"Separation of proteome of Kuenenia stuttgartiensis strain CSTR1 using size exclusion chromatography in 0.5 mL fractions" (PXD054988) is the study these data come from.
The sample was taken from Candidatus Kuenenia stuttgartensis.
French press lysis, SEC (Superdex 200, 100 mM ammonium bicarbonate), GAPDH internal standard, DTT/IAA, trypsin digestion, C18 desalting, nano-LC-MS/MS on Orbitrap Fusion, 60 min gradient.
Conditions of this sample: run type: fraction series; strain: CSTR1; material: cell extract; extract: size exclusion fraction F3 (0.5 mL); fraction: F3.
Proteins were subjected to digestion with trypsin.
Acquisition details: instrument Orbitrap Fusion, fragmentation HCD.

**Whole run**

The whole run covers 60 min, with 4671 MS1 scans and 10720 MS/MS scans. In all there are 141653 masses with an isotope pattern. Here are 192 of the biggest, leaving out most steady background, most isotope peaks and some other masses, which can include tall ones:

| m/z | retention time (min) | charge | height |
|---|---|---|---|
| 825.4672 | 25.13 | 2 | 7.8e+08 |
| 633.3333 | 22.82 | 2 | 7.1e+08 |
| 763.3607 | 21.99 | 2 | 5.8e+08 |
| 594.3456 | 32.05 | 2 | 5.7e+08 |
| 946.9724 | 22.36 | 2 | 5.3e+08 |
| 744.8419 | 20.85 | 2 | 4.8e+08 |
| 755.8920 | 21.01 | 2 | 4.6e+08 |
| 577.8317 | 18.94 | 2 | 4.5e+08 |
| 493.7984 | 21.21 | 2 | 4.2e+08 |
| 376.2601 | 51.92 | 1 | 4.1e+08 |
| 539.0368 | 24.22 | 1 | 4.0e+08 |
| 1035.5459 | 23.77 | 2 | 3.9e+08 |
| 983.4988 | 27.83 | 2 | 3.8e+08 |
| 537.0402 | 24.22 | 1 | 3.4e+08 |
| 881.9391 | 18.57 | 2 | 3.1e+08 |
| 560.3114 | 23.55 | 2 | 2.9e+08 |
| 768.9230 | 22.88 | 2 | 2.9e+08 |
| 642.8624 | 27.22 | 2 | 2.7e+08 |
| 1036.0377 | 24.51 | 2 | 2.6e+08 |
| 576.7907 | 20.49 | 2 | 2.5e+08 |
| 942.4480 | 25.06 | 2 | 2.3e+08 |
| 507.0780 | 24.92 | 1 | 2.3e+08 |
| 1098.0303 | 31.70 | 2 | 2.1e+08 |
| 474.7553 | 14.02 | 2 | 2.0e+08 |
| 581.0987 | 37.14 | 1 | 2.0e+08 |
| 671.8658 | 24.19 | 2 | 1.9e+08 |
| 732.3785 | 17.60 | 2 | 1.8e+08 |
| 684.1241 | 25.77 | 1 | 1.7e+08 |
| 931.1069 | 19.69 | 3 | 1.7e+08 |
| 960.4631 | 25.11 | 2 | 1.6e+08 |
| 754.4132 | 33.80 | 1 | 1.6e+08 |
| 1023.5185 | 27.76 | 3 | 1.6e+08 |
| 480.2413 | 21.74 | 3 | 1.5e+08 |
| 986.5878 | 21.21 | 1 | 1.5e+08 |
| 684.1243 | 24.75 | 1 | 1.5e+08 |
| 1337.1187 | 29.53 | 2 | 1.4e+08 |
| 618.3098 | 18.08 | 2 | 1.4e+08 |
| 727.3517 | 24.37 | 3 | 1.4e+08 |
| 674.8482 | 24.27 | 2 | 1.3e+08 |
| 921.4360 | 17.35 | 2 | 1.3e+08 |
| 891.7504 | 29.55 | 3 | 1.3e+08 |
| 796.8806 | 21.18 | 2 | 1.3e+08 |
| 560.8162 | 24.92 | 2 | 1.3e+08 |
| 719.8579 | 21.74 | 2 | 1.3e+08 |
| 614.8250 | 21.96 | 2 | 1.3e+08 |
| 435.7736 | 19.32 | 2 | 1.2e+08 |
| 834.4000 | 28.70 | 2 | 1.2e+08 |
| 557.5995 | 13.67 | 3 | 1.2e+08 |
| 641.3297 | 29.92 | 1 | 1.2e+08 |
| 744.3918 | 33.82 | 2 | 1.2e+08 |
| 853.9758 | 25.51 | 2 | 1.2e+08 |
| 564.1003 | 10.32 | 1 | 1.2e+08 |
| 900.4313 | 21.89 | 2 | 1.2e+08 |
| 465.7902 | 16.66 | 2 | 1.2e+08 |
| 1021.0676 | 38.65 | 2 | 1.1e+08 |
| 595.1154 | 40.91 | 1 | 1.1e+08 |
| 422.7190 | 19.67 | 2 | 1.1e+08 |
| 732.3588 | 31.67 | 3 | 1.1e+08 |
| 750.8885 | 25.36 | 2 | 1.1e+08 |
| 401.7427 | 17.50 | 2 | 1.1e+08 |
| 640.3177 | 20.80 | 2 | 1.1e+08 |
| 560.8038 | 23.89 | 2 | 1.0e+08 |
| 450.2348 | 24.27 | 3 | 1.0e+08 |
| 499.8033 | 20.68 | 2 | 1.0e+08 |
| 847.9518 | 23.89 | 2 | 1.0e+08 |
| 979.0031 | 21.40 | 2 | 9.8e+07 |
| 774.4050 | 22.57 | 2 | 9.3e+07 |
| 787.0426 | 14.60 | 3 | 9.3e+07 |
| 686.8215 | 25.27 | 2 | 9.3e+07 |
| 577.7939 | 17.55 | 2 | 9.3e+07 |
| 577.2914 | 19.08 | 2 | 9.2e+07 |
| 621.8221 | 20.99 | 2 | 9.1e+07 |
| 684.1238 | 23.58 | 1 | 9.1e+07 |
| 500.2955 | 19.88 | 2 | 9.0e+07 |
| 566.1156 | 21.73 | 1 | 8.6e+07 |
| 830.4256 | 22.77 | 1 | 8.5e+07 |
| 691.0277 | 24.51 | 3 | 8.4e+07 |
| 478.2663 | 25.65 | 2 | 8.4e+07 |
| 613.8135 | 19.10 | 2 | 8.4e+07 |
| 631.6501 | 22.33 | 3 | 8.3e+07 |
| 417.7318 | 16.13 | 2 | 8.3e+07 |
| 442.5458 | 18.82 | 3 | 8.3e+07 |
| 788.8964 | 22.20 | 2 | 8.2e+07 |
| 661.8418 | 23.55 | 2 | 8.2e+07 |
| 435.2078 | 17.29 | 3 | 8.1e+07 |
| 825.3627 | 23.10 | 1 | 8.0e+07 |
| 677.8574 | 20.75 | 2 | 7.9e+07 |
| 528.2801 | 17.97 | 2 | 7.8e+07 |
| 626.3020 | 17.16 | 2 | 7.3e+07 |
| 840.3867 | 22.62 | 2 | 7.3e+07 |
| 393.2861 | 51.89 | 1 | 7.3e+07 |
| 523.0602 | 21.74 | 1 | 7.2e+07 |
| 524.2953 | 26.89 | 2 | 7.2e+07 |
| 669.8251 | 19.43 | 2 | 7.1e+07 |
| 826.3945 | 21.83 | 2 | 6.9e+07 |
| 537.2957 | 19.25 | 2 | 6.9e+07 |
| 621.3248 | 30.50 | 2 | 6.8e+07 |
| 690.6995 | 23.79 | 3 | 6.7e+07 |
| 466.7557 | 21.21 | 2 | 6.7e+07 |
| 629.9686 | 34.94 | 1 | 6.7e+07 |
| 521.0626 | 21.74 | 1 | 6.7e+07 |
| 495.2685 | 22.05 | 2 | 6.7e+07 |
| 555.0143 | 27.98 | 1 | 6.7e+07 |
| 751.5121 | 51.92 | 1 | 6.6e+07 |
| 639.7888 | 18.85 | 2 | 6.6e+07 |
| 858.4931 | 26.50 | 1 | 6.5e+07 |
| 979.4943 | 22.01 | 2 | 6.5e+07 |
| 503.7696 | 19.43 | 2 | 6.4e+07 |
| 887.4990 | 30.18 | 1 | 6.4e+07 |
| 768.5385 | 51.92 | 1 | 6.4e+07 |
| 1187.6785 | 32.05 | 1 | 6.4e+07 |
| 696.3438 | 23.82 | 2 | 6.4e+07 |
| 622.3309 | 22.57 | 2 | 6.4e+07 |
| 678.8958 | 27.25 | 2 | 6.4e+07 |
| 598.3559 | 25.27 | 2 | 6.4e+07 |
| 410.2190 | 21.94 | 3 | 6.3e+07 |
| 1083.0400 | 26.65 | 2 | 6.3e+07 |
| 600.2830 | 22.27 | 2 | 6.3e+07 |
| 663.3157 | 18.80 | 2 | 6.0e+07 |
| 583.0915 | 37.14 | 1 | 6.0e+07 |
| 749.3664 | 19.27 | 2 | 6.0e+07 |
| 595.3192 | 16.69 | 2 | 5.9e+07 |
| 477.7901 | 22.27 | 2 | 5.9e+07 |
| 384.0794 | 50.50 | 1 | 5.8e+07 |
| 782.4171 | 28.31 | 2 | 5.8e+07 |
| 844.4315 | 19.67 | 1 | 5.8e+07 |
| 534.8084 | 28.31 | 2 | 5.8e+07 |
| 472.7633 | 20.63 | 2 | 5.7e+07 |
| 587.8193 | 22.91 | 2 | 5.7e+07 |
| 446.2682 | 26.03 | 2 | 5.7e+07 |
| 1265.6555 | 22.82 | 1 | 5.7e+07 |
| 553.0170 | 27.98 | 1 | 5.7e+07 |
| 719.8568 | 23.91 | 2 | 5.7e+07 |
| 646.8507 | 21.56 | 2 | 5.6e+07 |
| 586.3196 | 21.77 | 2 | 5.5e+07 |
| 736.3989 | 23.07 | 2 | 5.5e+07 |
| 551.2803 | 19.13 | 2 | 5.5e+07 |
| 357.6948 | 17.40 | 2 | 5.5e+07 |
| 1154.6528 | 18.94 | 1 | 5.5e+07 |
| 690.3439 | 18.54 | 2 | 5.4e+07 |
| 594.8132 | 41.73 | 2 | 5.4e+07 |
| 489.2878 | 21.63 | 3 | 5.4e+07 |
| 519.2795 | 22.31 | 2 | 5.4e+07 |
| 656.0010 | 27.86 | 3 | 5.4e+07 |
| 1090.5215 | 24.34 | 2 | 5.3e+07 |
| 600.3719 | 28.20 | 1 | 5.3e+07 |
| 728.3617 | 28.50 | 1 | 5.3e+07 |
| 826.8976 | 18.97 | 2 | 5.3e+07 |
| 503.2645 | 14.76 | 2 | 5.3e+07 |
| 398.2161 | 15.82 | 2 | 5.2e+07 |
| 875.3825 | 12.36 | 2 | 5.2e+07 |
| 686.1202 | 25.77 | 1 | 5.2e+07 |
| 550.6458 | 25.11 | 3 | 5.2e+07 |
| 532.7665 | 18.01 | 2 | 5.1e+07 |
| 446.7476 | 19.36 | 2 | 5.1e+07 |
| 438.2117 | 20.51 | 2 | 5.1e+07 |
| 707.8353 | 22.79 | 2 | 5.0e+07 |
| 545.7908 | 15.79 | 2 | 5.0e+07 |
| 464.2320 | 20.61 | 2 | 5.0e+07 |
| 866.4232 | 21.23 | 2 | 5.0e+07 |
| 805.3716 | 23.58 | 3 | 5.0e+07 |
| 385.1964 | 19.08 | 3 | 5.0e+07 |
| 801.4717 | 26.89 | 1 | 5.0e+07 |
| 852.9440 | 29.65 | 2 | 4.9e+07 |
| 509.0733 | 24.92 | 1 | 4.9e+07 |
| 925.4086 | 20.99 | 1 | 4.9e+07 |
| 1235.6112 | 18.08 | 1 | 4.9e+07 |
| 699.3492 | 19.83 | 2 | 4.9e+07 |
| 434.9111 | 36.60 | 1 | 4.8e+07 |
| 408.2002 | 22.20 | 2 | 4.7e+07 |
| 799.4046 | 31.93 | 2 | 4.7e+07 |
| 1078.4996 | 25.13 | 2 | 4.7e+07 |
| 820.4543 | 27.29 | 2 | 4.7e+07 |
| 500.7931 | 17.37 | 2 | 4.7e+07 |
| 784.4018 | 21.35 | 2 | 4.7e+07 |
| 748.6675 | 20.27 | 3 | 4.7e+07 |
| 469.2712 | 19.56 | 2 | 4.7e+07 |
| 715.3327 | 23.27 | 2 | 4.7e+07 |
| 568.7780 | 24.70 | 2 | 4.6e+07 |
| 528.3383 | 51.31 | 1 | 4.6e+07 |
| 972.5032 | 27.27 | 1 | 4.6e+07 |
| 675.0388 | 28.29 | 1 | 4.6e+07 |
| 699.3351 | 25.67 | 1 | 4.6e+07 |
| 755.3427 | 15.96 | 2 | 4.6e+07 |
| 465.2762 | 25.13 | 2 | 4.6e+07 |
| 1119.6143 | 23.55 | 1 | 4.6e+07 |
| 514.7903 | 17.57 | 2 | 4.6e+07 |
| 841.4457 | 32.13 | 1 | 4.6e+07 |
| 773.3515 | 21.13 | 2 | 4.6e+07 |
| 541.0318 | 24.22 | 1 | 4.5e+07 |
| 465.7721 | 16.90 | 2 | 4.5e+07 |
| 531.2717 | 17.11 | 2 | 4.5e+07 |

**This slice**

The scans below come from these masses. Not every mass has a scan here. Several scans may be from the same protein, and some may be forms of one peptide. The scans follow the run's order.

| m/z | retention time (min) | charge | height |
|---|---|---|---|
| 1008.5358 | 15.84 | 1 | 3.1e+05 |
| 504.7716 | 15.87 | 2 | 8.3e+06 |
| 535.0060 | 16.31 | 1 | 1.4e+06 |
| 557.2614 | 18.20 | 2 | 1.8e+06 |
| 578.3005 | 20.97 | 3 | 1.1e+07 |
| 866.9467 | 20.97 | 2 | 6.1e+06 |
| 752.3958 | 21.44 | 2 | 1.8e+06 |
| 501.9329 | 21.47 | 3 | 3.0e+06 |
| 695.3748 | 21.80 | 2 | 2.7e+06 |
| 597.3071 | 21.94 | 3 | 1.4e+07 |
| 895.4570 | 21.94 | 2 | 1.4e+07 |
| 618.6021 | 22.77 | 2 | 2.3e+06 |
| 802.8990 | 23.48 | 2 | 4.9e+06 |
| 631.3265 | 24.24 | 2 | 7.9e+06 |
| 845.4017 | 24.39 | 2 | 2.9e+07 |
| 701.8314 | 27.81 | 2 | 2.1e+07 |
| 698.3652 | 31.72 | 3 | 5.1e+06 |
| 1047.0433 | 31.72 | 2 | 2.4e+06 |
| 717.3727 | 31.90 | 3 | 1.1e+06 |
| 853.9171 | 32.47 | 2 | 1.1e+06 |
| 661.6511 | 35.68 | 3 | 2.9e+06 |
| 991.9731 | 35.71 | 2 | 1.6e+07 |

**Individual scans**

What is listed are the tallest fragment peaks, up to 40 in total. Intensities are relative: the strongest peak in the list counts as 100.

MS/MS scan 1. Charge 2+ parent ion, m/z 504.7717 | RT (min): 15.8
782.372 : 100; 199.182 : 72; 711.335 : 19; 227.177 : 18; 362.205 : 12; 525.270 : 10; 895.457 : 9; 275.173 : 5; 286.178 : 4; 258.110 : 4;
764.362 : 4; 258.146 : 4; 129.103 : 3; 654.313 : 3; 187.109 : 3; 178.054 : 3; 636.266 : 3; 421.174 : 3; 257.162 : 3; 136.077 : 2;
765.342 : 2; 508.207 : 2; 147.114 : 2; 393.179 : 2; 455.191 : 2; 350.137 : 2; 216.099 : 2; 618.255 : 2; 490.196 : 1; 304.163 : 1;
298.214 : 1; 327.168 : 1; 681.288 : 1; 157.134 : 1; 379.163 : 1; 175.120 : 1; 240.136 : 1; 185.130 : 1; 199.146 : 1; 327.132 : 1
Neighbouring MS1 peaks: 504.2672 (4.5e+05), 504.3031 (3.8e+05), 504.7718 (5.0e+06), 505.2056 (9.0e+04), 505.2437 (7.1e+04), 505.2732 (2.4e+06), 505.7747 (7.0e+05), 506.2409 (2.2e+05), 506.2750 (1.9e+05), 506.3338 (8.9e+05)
Sequence: LIAGEYSQK
Confidence: 0.99
From: Peptidyl-prolyl cis-trans isomerase ppiD (ppiD, Q1Q206, Kuenenia stuttgartiensis)
Fragment assignments: 129.10 [y1-18]; 136.08 [immonium Y]; 147.11 [y1]; 157.13 [IA-28 internal]; 185.13 [IA internal]; 199.18 [a2]; 216.10 [SQ internal]; 227.18 [b2]; 257.16 [y2-18]; 258.11 [AGE internal]; 258.15 [y2-17]; 275.17 [y2]; 298.21 [b3]; 350.14 [GEY internal]; 362.21 [y3]; 379.16 [YSQ internal]; 421.17 [AGEY internal]; 508.21 [EYSQ internal]; 525.27 [y4]; 654.31 [y5]; 711.34 [y6]; 764.36 [y7-18]; 765.34 [y7-17]; 782.37 [y7]; 895.46 [y8]

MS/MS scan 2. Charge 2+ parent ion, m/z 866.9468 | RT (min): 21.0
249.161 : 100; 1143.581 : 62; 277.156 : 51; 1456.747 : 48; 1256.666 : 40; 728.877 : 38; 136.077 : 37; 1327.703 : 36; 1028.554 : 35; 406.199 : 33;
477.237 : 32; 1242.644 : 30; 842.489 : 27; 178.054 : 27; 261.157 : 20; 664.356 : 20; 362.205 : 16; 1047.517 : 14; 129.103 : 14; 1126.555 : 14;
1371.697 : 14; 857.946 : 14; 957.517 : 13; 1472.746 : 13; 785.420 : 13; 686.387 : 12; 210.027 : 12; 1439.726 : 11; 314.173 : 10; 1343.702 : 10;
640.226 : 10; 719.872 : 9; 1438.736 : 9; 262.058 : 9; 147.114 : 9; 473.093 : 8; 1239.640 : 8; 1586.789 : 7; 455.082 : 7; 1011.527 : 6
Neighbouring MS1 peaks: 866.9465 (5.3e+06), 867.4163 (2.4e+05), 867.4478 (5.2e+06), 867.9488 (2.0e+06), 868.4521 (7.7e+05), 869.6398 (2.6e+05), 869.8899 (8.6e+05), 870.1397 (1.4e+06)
Sequence: YIEALDADRPNLTNK
Confidence: 0.99
From: Peptidyl-prolyl cis-trans isomerase ppiD (ppiD, Q1Q206, Kuenenia stuttgartiensis)
Fragment assignments: 129.10 [y1-18]; 136.08 [immonium Y]; 147.11 [y1]; 249.16 [a2]; 261.16 [y2]; 277.16 [b2]; 314.17 [IEA internal]; 362.21 [y3]; 406.20 [b3]; 477.24 [b4]; 664.36 [y12(2+)]; 686.39 [y6]; 719.87 [y13-18(2+)]; 728.88 [y13(2+)]; 785.42 [y14(2+)]; 842.49 [y7]; 857.95 [prec-18(2+)]; 957.52 [y8]; 1011.53 [y9-17]; 1028.55 [y9]; 1047.52 [b9]; 1126.56 [b10-18]; 1143.58 [y10]; 1239.64 [y11-17]; 1256.67 [y11]; 1327.70 [y12]; 1343.70 [a12]; 1371.70 [b12]; 1438.74 [y13-18]; 1439.73 [y13-17]; 1456.75 [y13]; 1472.75 [b13]; 1586.79 [b14]

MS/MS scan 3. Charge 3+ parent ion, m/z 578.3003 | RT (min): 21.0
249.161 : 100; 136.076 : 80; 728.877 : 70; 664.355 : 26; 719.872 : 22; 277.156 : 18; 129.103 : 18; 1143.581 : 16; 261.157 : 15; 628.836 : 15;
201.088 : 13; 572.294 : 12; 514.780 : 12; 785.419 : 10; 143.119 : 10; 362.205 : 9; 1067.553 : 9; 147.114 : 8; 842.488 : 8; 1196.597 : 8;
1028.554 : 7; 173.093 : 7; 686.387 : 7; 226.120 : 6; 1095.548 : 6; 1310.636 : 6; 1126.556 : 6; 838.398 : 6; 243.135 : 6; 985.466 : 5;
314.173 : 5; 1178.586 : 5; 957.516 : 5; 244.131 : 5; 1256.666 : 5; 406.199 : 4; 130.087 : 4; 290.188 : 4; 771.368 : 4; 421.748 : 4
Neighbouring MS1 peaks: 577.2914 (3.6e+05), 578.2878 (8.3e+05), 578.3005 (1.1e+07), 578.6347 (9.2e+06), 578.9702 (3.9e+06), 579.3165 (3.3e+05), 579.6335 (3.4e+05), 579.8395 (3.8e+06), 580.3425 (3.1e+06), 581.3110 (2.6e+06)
Same neutral mass as scan 2, in a different charge state and at about the same time. Shared peaks include that scan's y7, y8, y9, y10, y11, y12(2+), y13(2+) and y14(2+).
Sequence: YIEALDADRPNLTNK
Confidence: 0.99
From: Peptidyl-prolyl cis-trans isomerase ppiD (ppiD, Q1Q206, Kuenenia stuttgartiensis)
Fragment assignments: 129.10 [y1-18]; 130.09 [y1-17]; 136.08 [immonium Y]; 147.11 [y1]; 173.09 [y3-17(2+)]; 201.09 [EA internal]; 243.14 [IE internal]; 244.13 [y2-17]; 249.16 [a2]; 261.16 [y2]; 277.16 [b2]; 314.17 [IEA internal]; 362.21 [y3]; 406.20 [b3]; 421.75 [y7(2+)]; 514.78 [y9(2+)]; 572.29 [y10(2+)]; 628.84 [y11(2+)]; 664.36 [y12(2+)]; 686.39 [y6]; 719.87 [y13-18(2+)]; 728.88 [y13(2+)]; 785.42 [y14(2+)]; 842.49 [y7]; 957.52 [y8]; 1028.55 [y9]; 1126.56 [b10-18]; 1143.58 [y10]; 1256.67 [y11]

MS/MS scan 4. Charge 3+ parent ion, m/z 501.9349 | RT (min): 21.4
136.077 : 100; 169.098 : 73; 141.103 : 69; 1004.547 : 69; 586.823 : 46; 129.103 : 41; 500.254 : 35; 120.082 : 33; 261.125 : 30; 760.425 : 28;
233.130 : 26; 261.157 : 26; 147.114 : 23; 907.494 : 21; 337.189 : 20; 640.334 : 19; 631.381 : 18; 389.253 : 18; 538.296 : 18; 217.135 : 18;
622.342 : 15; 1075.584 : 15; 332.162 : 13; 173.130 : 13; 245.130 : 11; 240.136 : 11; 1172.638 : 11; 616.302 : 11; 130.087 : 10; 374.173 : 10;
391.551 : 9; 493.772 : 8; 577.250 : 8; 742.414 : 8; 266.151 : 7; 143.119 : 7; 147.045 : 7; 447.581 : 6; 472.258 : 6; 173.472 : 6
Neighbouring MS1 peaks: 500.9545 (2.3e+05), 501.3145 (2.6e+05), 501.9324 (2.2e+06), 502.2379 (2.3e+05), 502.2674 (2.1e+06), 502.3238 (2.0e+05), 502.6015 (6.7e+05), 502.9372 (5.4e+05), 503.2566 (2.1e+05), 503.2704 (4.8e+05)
Sequence: YPAPAPFEEIKNK
Confidence: 0.99
From: Peptidyl-prolyl cis-trans isomerase ppiD (ppiD, Q1Q206, Kuenenia stuttgartiensis)
Fragment assignments: 120.08 [immonium F]; 129.10 [y1-18]; 130.09 [y1-17]; 136.08 [immonium Y]; 141.10 [PA-28 internal]; 147.11 [y1]; 169.10 [PA internal]; 217.14 [PF-28 internal]; 233.13 [a2]; 240.14 [APA internal]; 245.13 [PF internal]; 261.13 [b2]; 261.16 [y2]; 266.15 [PAP internal]; 332.16 [b3]; 337.19 [PAPA internal]; 374.17 [PFE internal]; 389.25 [y3]; 391.55 [y10(3+)]; 447.58 [y12(3+)]; 472.26 [a5]; 493.77 [y8-18(2+)]; 500.25 [b5]; 538.30 [y9(2+)]; 586.82 [y10(2+)]; 616.30 [PFEEI internal]; 622.34 [y11(2+)]; 631.38 [y5]; 742.41 [y6-18]; 760.43 [y6]; 907.49 [y7]; 1004.55 [y8]; 1075.58 [y9]; 1172.64 [y10]

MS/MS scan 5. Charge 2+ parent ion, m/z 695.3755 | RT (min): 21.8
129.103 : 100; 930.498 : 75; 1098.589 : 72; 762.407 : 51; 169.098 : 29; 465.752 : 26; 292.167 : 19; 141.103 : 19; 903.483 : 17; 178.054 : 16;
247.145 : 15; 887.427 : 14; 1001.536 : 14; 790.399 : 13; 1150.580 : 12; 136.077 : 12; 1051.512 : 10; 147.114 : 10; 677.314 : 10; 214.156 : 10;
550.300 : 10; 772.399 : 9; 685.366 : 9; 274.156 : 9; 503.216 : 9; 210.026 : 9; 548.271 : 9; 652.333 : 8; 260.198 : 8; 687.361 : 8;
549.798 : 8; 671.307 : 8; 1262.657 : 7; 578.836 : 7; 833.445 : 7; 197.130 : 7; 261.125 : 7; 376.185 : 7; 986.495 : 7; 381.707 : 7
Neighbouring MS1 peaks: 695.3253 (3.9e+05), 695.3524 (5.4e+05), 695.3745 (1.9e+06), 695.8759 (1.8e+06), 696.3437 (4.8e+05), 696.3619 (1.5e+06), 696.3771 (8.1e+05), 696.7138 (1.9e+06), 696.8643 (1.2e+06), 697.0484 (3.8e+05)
Sequence: KYPAPAPFEEIK
Confidence: 0.99
From: Peptidyl-prolyl cis-trans isomerase ppiD (ppiD, Q1Q206, Kuenenia stuttgartiensis)
Fragment assignments: 129.10 [y1-18]; 136.08 [immonium Y]; 141.10 [PA-28 internal]; 147.11 [y1]; 169.10 [PA internal]; 260.20 [y2]; 261.13 [YP internal]; 274.16 [b2-18]; 292.17 [b2]; 381.71 [y6(2+)]; 465.75 [y8(2+)]; 503.22 [PFEE internal]; 549.80 [y10(2+)]; 550.30 [y10(2+) 13C]; 671.31 [PAPFEE internal]; 762.41 [y6]; 833.45 [y7]; 930.50 [y8]; 1001.54 [y9]; 1098.59 [y10]

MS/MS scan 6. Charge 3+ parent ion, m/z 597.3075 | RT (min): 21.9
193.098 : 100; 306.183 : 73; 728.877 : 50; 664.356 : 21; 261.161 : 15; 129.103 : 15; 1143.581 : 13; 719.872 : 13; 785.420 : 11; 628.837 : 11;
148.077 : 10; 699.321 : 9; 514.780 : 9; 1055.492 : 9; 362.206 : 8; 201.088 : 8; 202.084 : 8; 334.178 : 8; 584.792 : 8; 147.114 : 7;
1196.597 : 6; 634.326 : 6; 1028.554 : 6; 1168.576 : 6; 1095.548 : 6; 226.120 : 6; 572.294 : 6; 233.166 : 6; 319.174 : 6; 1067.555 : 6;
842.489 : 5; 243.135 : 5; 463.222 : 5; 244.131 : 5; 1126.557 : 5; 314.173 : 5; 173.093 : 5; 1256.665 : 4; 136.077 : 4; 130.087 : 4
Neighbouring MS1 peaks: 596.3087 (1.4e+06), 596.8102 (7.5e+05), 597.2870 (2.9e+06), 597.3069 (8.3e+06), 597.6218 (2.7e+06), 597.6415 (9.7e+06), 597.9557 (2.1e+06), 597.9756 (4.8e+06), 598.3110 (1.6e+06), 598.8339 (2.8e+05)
Against scan 3, this peptide measures about 57.02 Da heavier. The peaks in common include that scan's y9(2+), y10, y10(2+), y11, y11(2+), y12(2+), y13(2+) and y14(2+). Shifted by that mass: that scan's b2 to 334.18, b3 to 463.22.
Sequence: [Carbamidomethyl]-YIEALDADRPNLTNK
Confidence: 0.80
From: Peptidyl-prolyl cis-trans isomerase ppiD (ppiD, Q1Q206, Kuenenia stuttgartiensis), if the peptide is right
Fragment assignments: 129.10 [y1-18]; 130.09 [y1-17]; 136.08 [immonium Y]; 147.11 [y1]; 173.09 [y3-17(2+)]; 193.10 [a1]; 201.09 [EA internal]; 243.14 [IE internal]; 244.13 [y2-17]; 306.18 [a2]; 314.17 [IEA internal]; 334.18 [b2]; 362.21 [y3]; 463.22 [b3]; 514.78 [y9(2+)]; 572.29 [y10(2+)]; 628.84 [y11(2+)]; 664.36 [y12(2+)]; 719.87 [y13-18(2+)]; 728.88 [y13(2+)]; 785.42 [y14(2+)]; 842.49 [y7]; 1028.55 [y9]; 1126.56 [y10-17]; 1143.58 [y10]; 1256.67 [y11]

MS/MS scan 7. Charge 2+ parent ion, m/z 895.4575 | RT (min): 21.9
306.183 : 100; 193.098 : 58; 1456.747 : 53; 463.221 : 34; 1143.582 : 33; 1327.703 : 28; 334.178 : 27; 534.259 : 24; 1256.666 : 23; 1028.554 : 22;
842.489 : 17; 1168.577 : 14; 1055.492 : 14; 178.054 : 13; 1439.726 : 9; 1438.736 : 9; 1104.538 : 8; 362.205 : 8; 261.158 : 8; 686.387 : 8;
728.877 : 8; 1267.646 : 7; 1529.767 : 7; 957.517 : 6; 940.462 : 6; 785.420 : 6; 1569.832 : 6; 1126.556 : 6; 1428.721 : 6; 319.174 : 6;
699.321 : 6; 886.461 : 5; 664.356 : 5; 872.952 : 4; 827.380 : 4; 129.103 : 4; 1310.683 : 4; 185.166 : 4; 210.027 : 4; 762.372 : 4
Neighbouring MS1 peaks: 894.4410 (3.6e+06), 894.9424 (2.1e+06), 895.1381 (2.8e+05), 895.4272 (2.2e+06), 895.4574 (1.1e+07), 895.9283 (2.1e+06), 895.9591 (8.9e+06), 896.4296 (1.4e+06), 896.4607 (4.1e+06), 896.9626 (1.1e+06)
Against scan 3, this peptide measures about 57.02 Da heavier. Recurring here: that scan's y7, y8, y9, y10, y11, y12(2+), y13(2+) and y14(2+). Moved by the same mass: that scan's b2 to 334.18, b3 to 463.22.
Sequence: [Carbamidomethyl]-YIEALDADRPNLTNK
Confidence: 0.50
From: Peptidyl-prolyl cis-trans isomerase ppiD (ppiD, Q1Q206, Kuenenia stuttgartiensis), if the peptide is right
Fragment assignments: 129.10 [y1-18]; 193.10 [a1]; 261.16 [y2]; 306.18 [a2]; 334.18 [b2]; 362.21 [y3]; 463.22 [b3]; 534.26 [b4]; 664.36 [y12(2+)]; 686.39 [y6]; 728.88 [y13(2+)]; 762.37 [b6]; 785.42 [y14(2+)]; 842.49 [y7]; 886.46 [prec-18(2+)]; 957.52 [y8]; 1028.55 [y9]; 1104.54 [b9]; 1126.56 [y10-17]; 1143.58 [y10]; 1256.67 [y11]; 1310.68 [y12-17]; 1327.70 [y12]; 1428.72 [b12]; 1438.74 [y13-18]; 1439.73 [y13-17]; 1456.75 [y13]; 1529.77 [b13]; 1569.83 [y14]

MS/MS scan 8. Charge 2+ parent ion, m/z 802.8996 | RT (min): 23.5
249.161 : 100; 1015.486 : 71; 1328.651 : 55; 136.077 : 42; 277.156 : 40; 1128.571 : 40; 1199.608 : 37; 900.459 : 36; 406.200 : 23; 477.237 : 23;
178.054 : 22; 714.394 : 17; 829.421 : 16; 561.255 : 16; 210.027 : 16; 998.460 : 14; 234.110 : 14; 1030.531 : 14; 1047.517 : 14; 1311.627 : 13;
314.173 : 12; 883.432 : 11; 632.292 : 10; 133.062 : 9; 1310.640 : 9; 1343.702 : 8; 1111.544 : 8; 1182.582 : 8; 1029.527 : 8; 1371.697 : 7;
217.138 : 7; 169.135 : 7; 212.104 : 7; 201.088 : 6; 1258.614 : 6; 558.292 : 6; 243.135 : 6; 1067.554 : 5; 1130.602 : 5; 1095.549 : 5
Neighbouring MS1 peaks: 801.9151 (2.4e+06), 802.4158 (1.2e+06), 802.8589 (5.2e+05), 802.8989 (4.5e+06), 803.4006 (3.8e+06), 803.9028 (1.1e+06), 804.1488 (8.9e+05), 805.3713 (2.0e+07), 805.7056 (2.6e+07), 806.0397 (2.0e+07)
Compared with scan 2, this peptide measures about 128.09 Da lighter. Shared peaks include scan 2's b2, b3, b4, b9 and b12. Shifted by that mass: that scan's y2 to 133.06 (y1 here), y3 to 234.11 (y2 here), y6 to 558.29 (y5 here), y7 to 714.39 (y6 here), y8 to 829.42 (y7 here).
Sequence: YIEALDADRPNLTN
Confidence: 0.99
From: Peptidyl-prolyl cis-trans isomerase ppiD (ppiD, Q1Q206, Kuenenia stuttgartiensis)
Fragment assignments: 133.06 [y1]; 136.08 [immonium Y]; 201.09 [EA internal]; 212.10 [PN internal]; 234.11 [y2]; 243.14 [IE internal]; 249.16 [a2]; 277.16 [b2]; 314.17 [IEA internal]; 406.20 [b3]; 477.24 [b4]; 558.29 [y5]; 714.39 [y6]; 829.42 [y7]; 883.43 [y8-17]; 900.46 [y8]; 998.46 [y9-17]; 1015.49 [y9]; 1047.52 [b9]; 1111.54 [y10-17]; 1128.57 [y10]; 1182.58 [y11-17]; 1199.61 [y11]; 1258.61 [b11]; 1310.64 [y12-18]; 1311.63 [y12-17]; 1328.65 [y12]; 1343.70 [a12]; 1371.70 [b12]

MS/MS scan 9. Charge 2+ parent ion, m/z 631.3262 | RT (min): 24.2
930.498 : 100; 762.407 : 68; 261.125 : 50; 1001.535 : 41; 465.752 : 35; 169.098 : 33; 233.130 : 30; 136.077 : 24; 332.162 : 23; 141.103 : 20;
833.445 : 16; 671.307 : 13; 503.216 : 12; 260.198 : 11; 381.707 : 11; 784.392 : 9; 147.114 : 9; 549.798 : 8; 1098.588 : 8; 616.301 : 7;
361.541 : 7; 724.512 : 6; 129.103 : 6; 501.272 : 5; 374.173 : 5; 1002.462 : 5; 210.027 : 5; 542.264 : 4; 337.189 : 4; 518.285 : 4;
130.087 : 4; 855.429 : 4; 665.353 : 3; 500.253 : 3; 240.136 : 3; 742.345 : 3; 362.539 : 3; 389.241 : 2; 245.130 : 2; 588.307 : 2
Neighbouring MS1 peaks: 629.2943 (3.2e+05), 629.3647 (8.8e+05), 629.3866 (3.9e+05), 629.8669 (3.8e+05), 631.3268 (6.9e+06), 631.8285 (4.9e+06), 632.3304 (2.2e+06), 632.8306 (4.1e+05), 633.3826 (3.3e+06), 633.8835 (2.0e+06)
Against scan 5, the neutral mass is about 128.10 Da lighter. The peaks in common include that scan's y6, y6(2+), y7, y8, y8(2+), y9, y10 and y10(2+).
Sequence: YPAPAPFEEIK
Confidence: 0.99
From: Peptidyl-prolyl cis-trans isomerase ppiD (ppiD, Q1Q206, Kuenenia stuttgartiensis)
Fragment assignments: 129.10 [y1-18]; 130.09 [y1-17]; 136.08 [immonium Y]; 141.10 [PA-28 internal]; 147.11 [y1]; 169.10 [PA internal]; 233.13 [a2]; 240.14 [APA internal]; 245.13 [PF internal]; 260.20 [y2]; 261.13 [b2]; 332.16 [b3]; 337.19 [PAPA internal]; 374.17 [PFE internal]; 381.71 [y6(2+)]; 389.24 [y3]; 465.75 [y8(2+)]; 500.25 [b5]; 501.27 [y9(2+)]; 503.22 [PFEE internal]; 518.29 [y4]; 542.26 [PAPFE internal]; 549.80 [y10(2+)]; 616.30 [PFEEI internal]; 665.35 [y5]; 671.31 [PAPFEE internal]; 762.41 [y6]; 833.45 [y7]; 930.50 [y8]; 1001.54 [y9]; 1002.46 [b9]; 1098.59 [y10]

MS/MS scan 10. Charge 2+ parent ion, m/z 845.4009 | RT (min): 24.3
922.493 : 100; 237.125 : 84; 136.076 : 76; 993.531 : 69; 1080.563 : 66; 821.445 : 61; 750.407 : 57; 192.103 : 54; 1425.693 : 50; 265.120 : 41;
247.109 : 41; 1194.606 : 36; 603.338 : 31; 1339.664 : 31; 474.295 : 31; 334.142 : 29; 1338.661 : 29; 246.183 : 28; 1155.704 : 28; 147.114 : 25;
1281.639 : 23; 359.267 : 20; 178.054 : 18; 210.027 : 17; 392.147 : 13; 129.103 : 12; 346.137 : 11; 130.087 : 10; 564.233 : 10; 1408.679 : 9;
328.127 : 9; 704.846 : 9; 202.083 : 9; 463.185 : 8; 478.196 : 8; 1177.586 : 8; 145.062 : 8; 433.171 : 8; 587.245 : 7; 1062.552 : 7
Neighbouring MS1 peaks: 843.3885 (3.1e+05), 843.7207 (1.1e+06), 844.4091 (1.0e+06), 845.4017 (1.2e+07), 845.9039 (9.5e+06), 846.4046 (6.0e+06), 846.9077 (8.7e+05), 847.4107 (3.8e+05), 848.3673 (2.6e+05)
Sequence: YTSGSNSATAFEDIVK
Confidence: 0.99
From: Peptidyl-prolyl cis-trans isomerase ppiD (ppiD, Q1Q206, Kuenenia stuttgartiensis)
Fragment assignments: 129.10 [y1-18]; 130.09 [y1-17]; 136.08 [immonium Y]; 145.06 [SG internal]; 147.11 [y1]; 202.08 [SN internal]; 237.13 [a2]; 246.18 [y2]; 247.11 [b2-18]; 265.12 [b2]; 334.14 [b3-18]; 346.14 [SGSN internal]; 359.27 [y3]; 392.15 [FED internal]; 463.19 [AFED internal]; 474.30 [y4]; 478.20 [b5-18]; 603.34 [y5]; 750.41 [y6]; 821.45 [y7]; 922.49 [y8]; 993.53 [y9]; 1062.55 [y10-18]; 1080.56 [y10]; 1177.59 [y11-17]; 1194.61 [y11]; 1281.64 [y12]; 1338.66 [y13]; 1339.66 [y13 13C]; 1408.68 [y14-17]; 1425.69 [y14]

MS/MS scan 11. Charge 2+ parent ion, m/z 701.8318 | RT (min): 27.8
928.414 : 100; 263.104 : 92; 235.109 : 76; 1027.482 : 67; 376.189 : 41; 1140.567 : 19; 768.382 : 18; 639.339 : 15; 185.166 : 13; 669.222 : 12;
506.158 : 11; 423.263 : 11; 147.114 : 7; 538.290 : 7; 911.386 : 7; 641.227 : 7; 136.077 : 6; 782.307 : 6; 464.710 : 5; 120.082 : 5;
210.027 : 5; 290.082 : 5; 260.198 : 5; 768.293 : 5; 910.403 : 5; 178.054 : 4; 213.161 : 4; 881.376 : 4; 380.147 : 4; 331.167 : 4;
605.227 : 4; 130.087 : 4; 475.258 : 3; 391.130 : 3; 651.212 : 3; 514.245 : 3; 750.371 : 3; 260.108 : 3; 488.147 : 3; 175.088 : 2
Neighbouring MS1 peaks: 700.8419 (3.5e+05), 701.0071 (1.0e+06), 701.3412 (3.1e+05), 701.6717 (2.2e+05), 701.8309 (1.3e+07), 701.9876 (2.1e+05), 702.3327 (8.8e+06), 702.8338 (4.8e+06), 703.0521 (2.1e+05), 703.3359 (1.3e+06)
Sequence: DFLVC[Carbamidomethyl]ETDYIK
Confidence: 0.99
From: Peptidyl-prolyl cis-trans isomerase ppiD (ppiD, Q1Q206, Kuenenia stuttgartiensis)
Fragment assignments: 120.08 [immonium F]; 130.09 [y1-17]; 136.08 [immonium Y]; 147.11 [y1]; 185.17 [LV-28 internal]; 213.16 [LV internal]; 235.11 [a2]; 260.11 [VC[Carbamidomethyl] internal]; 260.20 [y2]; 263.10 [b2]; 290.08 [C[Carbamidomethyl]E internal]; 376.19 [b3]; 380.15 [TDY internal]; 391.13 [C[Carbamidomethyl]ET internal]; 423.26 [y3]; 464.71 [y7(2+)]; 475.26 [b4]; 506.16 [C[Carbamidomethyl]ETD internal]; 514.25 [y8(2+)]; 538.29 [y4]; 639.34 [y5]; 750.37 [y6-18]; 768.38 [y6]; 910.40 [y7-18]; 911.39 [y7-17]; 928.41 [y7]; 1027.48 [y8]; 1140.57 [y9]

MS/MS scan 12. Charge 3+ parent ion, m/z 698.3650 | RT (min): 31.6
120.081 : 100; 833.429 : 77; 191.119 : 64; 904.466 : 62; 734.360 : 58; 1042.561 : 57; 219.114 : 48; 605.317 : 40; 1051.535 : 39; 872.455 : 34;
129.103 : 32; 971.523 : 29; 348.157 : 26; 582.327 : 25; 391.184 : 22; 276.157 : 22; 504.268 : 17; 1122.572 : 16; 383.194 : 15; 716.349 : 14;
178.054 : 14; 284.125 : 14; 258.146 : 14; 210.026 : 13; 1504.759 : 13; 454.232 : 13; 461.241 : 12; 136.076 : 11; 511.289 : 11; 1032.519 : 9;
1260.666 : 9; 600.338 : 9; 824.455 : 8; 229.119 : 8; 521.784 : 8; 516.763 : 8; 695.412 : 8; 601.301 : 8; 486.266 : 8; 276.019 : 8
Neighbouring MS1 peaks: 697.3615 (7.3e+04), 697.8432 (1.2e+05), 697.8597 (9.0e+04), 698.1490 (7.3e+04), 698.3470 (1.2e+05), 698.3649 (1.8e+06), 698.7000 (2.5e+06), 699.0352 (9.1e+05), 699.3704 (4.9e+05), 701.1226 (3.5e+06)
Sequence: AFELKPGEVAFAVETLDEK
Confidence: 0.99
From: Peptidyl-prolyl cis-trans isomerase ppiD (ppiD, Q1Q206, Kuenenia stuttgartiensis)
Fragment assignments: 120.08 [immonium F]; 129.10 [y1-18]; 191.12 [a2]; 219.11 [b2]; 229.12 [EV internal]; 258.15 [y2-18]; 276.16 [y2]; 284.13 [PGE internal]; 348.16 [b3]; 383.19 [PGEV internal]; 391.18 [y3]; 454.23 [PGEVA internal]; 461.24 [b4]; 486.27 [b9(2+)]; 504.27 [y4]; 521.78 [b10(2+)]; 601.30 [PGEVAF internal]; 605.32 [y5]; 716.35 [y6-18]; 734.36 [y6]; 833.43 [y7]; 872.46 [b8]; 904.47 [y8]; 971.52 [b9]; 1042.56 [b10]; 1051.54 [y9]; 1122.57 [y10]; 1260.67 [b12]; 1504.76 [y14]

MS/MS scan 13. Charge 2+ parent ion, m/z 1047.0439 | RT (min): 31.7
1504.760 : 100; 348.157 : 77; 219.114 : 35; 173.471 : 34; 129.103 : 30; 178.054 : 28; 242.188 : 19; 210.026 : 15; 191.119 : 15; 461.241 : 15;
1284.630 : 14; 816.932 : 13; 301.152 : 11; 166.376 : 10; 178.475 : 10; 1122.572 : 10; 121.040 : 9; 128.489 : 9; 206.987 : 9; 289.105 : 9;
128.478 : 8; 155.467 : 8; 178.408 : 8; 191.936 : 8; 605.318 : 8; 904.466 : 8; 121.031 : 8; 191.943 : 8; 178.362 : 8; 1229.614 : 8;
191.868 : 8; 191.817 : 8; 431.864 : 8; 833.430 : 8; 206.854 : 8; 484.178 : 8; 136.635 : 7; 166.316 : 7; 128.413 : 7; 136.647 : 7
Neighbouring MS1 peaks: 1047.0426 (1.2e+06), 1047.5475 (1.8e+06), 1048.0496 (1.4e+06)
The same neutral mass as scan 12, at another charge and at about the same time. Recurring here: scan 12's b2, b3, b4, y5, y7, y8, y10 and y14.
Sequence: AFELKPGEVAFAVETLDEK
Confidence: 0.90
From: Peptidyl-prolyl cis-trans isomerase ppiD (ppiD, Q1Q206, Kuenenia stuttgartiensis)
Fragment assignments: 129.10 [y1-18]; 191.12 [a2]; 219.11 [b2]; 242.19 [LK internal]; 348.16 [b3]; 461.24 [b4]; 605.32 [y5]; 816.93 [y15(2+)]; 833.43 [y7]; 904.47 [y8]; 1122.57 [y10]; 1504.76 [y14]

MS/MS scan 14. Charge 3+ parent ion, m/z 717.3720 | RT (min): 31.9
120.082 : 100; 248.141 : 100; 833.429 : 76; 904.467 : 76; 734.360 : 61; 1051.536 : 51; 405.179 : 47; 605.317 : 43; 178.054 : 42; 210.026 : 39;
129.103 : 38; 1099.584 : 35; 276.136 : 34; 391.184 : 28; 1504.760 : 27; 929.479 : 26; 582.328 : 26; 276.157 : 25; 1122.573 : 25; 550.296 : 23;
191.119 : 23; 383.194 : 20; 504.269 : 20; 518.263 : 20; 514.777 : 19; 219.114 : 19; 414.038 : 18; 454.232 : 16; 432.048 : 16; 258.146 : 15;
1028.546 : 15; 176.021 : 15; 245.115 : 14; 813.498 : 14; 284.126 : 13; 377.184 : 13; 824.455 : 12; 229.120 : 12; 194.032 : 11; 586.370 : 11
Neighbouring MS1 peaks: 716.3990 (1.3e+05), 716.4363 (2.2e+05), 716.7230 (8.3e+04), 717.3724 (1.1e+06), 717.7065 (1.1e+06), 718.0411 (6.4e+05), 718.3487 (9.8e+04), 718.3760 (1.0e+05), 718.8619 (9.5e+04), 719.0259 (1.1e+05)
Relative to scan 13, this peptide measures about 57.02 Da heavier. Recurring here: that scan's y5, y7, y8, y10 and y14. Moved by the same mass: scan 13's b2 to 276.14, b3 to 405.18, b4 to 518.26.
Sequence: [Carbamidomethyl]-AFELKPGEVAFAVETLDEK
Confidence: 0.65
From: Peptidyl-prolyl cis-trans isomerase ppiD (ppiD, Q1Q206, Kuenenia stuttgartiensis), if the peptide is right
Fragment assignments: 120.08 [immonium F]; 129.10 [y1-18]; 191.12 [AF-28 internal]; 219.11 [AF internal]; 229.12 [EV internal]; 248.14 [a2]; 258.15 [y2-18]; 276.14 [b2]; 276.16 [y2]; 284.13 [PGE internal]; 377.18 [a3]; 383.19 [PGEV internal]; 391.18 [y3]; 405.18 [b3]; 454.23 [PGEVA internal]; 504.27 [y4]; 514.78 [b9(2+)]; 518.26 [b4]; 550.30 [b10(2+)]; 605.32 [y5]; 734.36 [y6]; 833.43 [y7]; 904.47 [y8]; 929.48 [b8]; 1028.55 [b9]; 1051.54 [y9]; 1099.58 [b10]; 1122.57 [y10]; 1504.76 [y14]

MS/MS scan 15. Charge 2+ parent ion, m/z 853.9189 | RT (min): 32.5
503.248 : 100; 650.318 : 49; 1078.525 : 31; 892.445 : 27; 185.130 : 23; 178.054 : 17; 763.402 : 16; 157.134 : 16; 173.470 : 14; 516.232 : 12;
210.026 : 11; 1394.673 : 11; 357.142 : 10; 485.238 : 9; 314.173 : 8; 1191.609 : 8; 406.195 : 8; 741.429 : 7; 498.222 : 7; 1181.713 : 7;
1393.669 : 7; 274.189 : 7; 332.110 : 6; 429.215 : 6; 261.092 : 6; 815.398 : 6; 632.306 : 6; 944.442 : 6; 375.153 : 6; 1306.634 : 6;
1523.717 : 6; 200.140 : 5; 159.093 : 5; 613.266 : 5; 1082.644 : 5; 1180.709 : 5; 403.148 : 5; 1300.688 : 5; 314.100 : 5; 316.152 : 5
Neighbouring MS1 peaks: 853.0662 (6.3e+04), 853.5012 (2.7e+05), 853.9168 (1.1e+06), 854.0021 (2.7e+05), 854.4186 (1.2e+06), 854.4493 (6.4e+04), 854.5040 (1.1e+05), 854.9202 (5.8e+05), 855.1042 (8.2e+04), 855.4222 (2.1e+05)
Sequence: LAESDLWEIFPGSDK
Confidence: 0.99
From: Peptidyl-prolyl cis-trans isomerase ppiD (ppiD, Q1Q206, Kuenenia stuttgartiensis)
Fragment assignments: 157.13 [a2]; 159.09 [immonium W]; 185.13 [b2]; 314.10 [ESD-18 internal]; 314.17 [b3]; 316.15 [SDL internal]; 332.11 [ESD internal]; 357.14 [PGSD internal]; 403.15 [AESD internal]; 406.20 [y4]; 429.22 [LWE internal]; 485.24 [y5-18]; 498.22 [b5-18]; 503.25 [y5]; 516.23 [b5]; 632.31 [y6-18]; 650.32 [y6]; 763.40 [y7]; 815.40 [b7]; 892.45 [y8]; 944.44 [b8]; 1078.53 [y9]; 1191.61 [y10]; 1306.63 [y11]; 1393.67 [y12]; 1394.67 [y12 13C]

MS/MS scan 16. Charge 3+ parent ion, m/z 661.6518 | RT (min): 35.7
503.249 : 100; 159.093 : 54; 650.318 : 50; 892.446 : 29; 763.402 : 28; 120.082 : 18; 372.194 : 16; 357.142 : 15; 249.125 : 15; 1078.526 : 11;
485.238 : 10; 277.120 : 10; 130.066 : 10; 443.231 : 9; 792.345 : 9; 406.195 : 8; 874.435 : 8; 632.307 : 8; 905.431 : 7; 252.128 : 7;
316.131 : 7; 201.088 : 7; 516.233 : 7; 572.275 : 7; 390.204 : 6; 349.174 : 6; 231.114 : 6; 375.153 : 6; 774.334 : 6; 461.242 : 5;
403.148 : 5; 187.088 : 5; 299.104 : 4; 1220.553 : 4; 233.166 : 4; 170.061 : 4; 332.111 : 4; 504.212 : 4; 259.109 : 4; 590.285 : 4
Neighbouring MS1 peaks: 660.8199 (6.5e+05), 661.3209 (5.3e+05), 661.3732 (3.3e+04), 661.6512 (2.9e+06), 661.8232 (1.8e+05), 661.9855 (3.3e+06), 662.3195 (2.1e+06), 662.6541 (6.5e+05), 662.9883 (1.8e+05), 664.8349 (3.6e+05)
Relative to scan 15, this peptide measures about 276.11 Da heavier. The peaks in common include that scan's y4, y5, y6, y7, y8 and y9. Shifted by that mass: that scan's b2 to 461.24 (b4 here), b3 to 590.29 (b5 here), b5 to 792.35 (b7 here), b8 to 1220.55 (b10 here).
Sequence: EFLAESDLWEIFPGSDK
Confidence: 0.99
From: Peptidyl-prolyl cis-trans isomerase ppiD (ppiD, Q1Q206, Kuenenia stuttgartiensis)
Fragment assignments: 120.08 [immonium F]; 159.09 [immonium W]; 201.09 [AE internal]; 249.13 [a2]; 252.13 [y5(2+)]; 259.11 [b2-18]; 277.12 [b2]; 316.13 [WE internal]; 332.11 [ESD internal]; 349.17 [y3]; 357.14 [PGSD internal]; 372.19 [b3-18]; 390.20 [b3]; 403.15 [AESD internal]; 406.20 [y4]; 443.23 [b4-18]; 461.24 [b4]; 485.24 [y5-18]; 503.25 [y5]; 572.28 [b5-18]; 590.29 [b5]; 632.31 [y6-18]; 650.32 [y6]; 763.40 [y7]; 774.33 [b7-18]; 792.35 [b7]; 874.44 [y8-18]; 892.45 [y8]; 905.43 [b8]; 1078.53 [y9]; 1220.55 [b10]

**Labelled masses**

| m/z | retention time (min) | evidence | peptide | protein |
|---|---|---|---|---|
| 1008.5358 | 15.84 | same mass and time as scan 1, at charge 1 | LIAGEYSQK | ppiD |
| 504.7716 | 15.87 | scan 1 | LIAGEYSQK | ppiD |
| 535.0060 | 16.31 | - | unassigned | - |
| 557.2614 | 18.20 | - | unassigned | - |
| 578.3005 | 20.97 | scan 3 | YIEALDADRPNLTNK | ppiD |
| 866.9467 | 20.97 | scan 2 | YIEALDADRPNLTNK | ppiD |
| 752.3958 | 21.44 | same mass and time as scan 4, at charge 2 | YPAPAPFEEIKNK | ppiD |
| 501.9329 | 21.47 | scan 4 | YPAPAPFEEIKNK | ppiD |
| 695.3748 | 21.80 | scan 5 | KYPAPAPFEEIK | ppiD |
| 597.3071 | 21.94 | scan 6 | [Carbamidomethyl]-YIEALDADRPNLTNK (uncertain) | ppiD, if the peptide is right |
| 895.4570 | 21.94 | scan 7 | [Carbamidomethyl]-YIEALDADRPNLTNK (uncertain) | ppiD, if the peptide is right |
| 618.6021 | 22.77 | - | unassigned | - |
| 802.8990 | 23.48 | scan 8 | YIEALDADRPNLTN | ppiD |
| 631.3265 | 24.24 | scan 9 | YPAPAPFEEIK | ppiD |
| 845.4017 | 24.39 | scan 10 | YTSGSNSATAFEDIVK | ppiD |
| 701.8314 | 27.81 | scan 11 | DFLVC[Carbamidomethyl]ETDYIK | ppiD |
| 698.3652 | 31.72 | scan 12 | AFELKPGEVAFAVETLDEK | ppiD |
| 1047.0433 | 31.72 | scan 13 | AFELKPGEVAFAVETLDEK | ppiD |
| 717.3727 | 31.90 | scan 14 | [Carbamidomethyl]-AFELKPGEVAFAVETLDEK (uncertain) | ppiD, if the peptide is right |
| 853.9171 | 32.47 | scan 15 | LAESDLWEIFPGSDK | ppiD |
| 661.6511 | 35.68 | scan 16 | EFLAESDLWEIFPGSDK | ppiD |
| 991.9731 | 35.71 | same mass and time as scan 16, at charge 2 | EFLAESDLWEIFPGSDK | ppiD |

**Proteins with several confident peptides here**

- Scans 1, 2, 3, 4, 5, 8, 9, 10, 11, 12, 13, 15 and 16: 11 peptides of Peptidyl-prolyl cis-trans isomerase ppiD (ppiD, Q1Q206, Kuenenia stuttgartiensis). These scans cover residues 364-380, 412-425, 446-481 and 493-526 of its 582 residues. Scans 6, 7 and 14 may belong here too.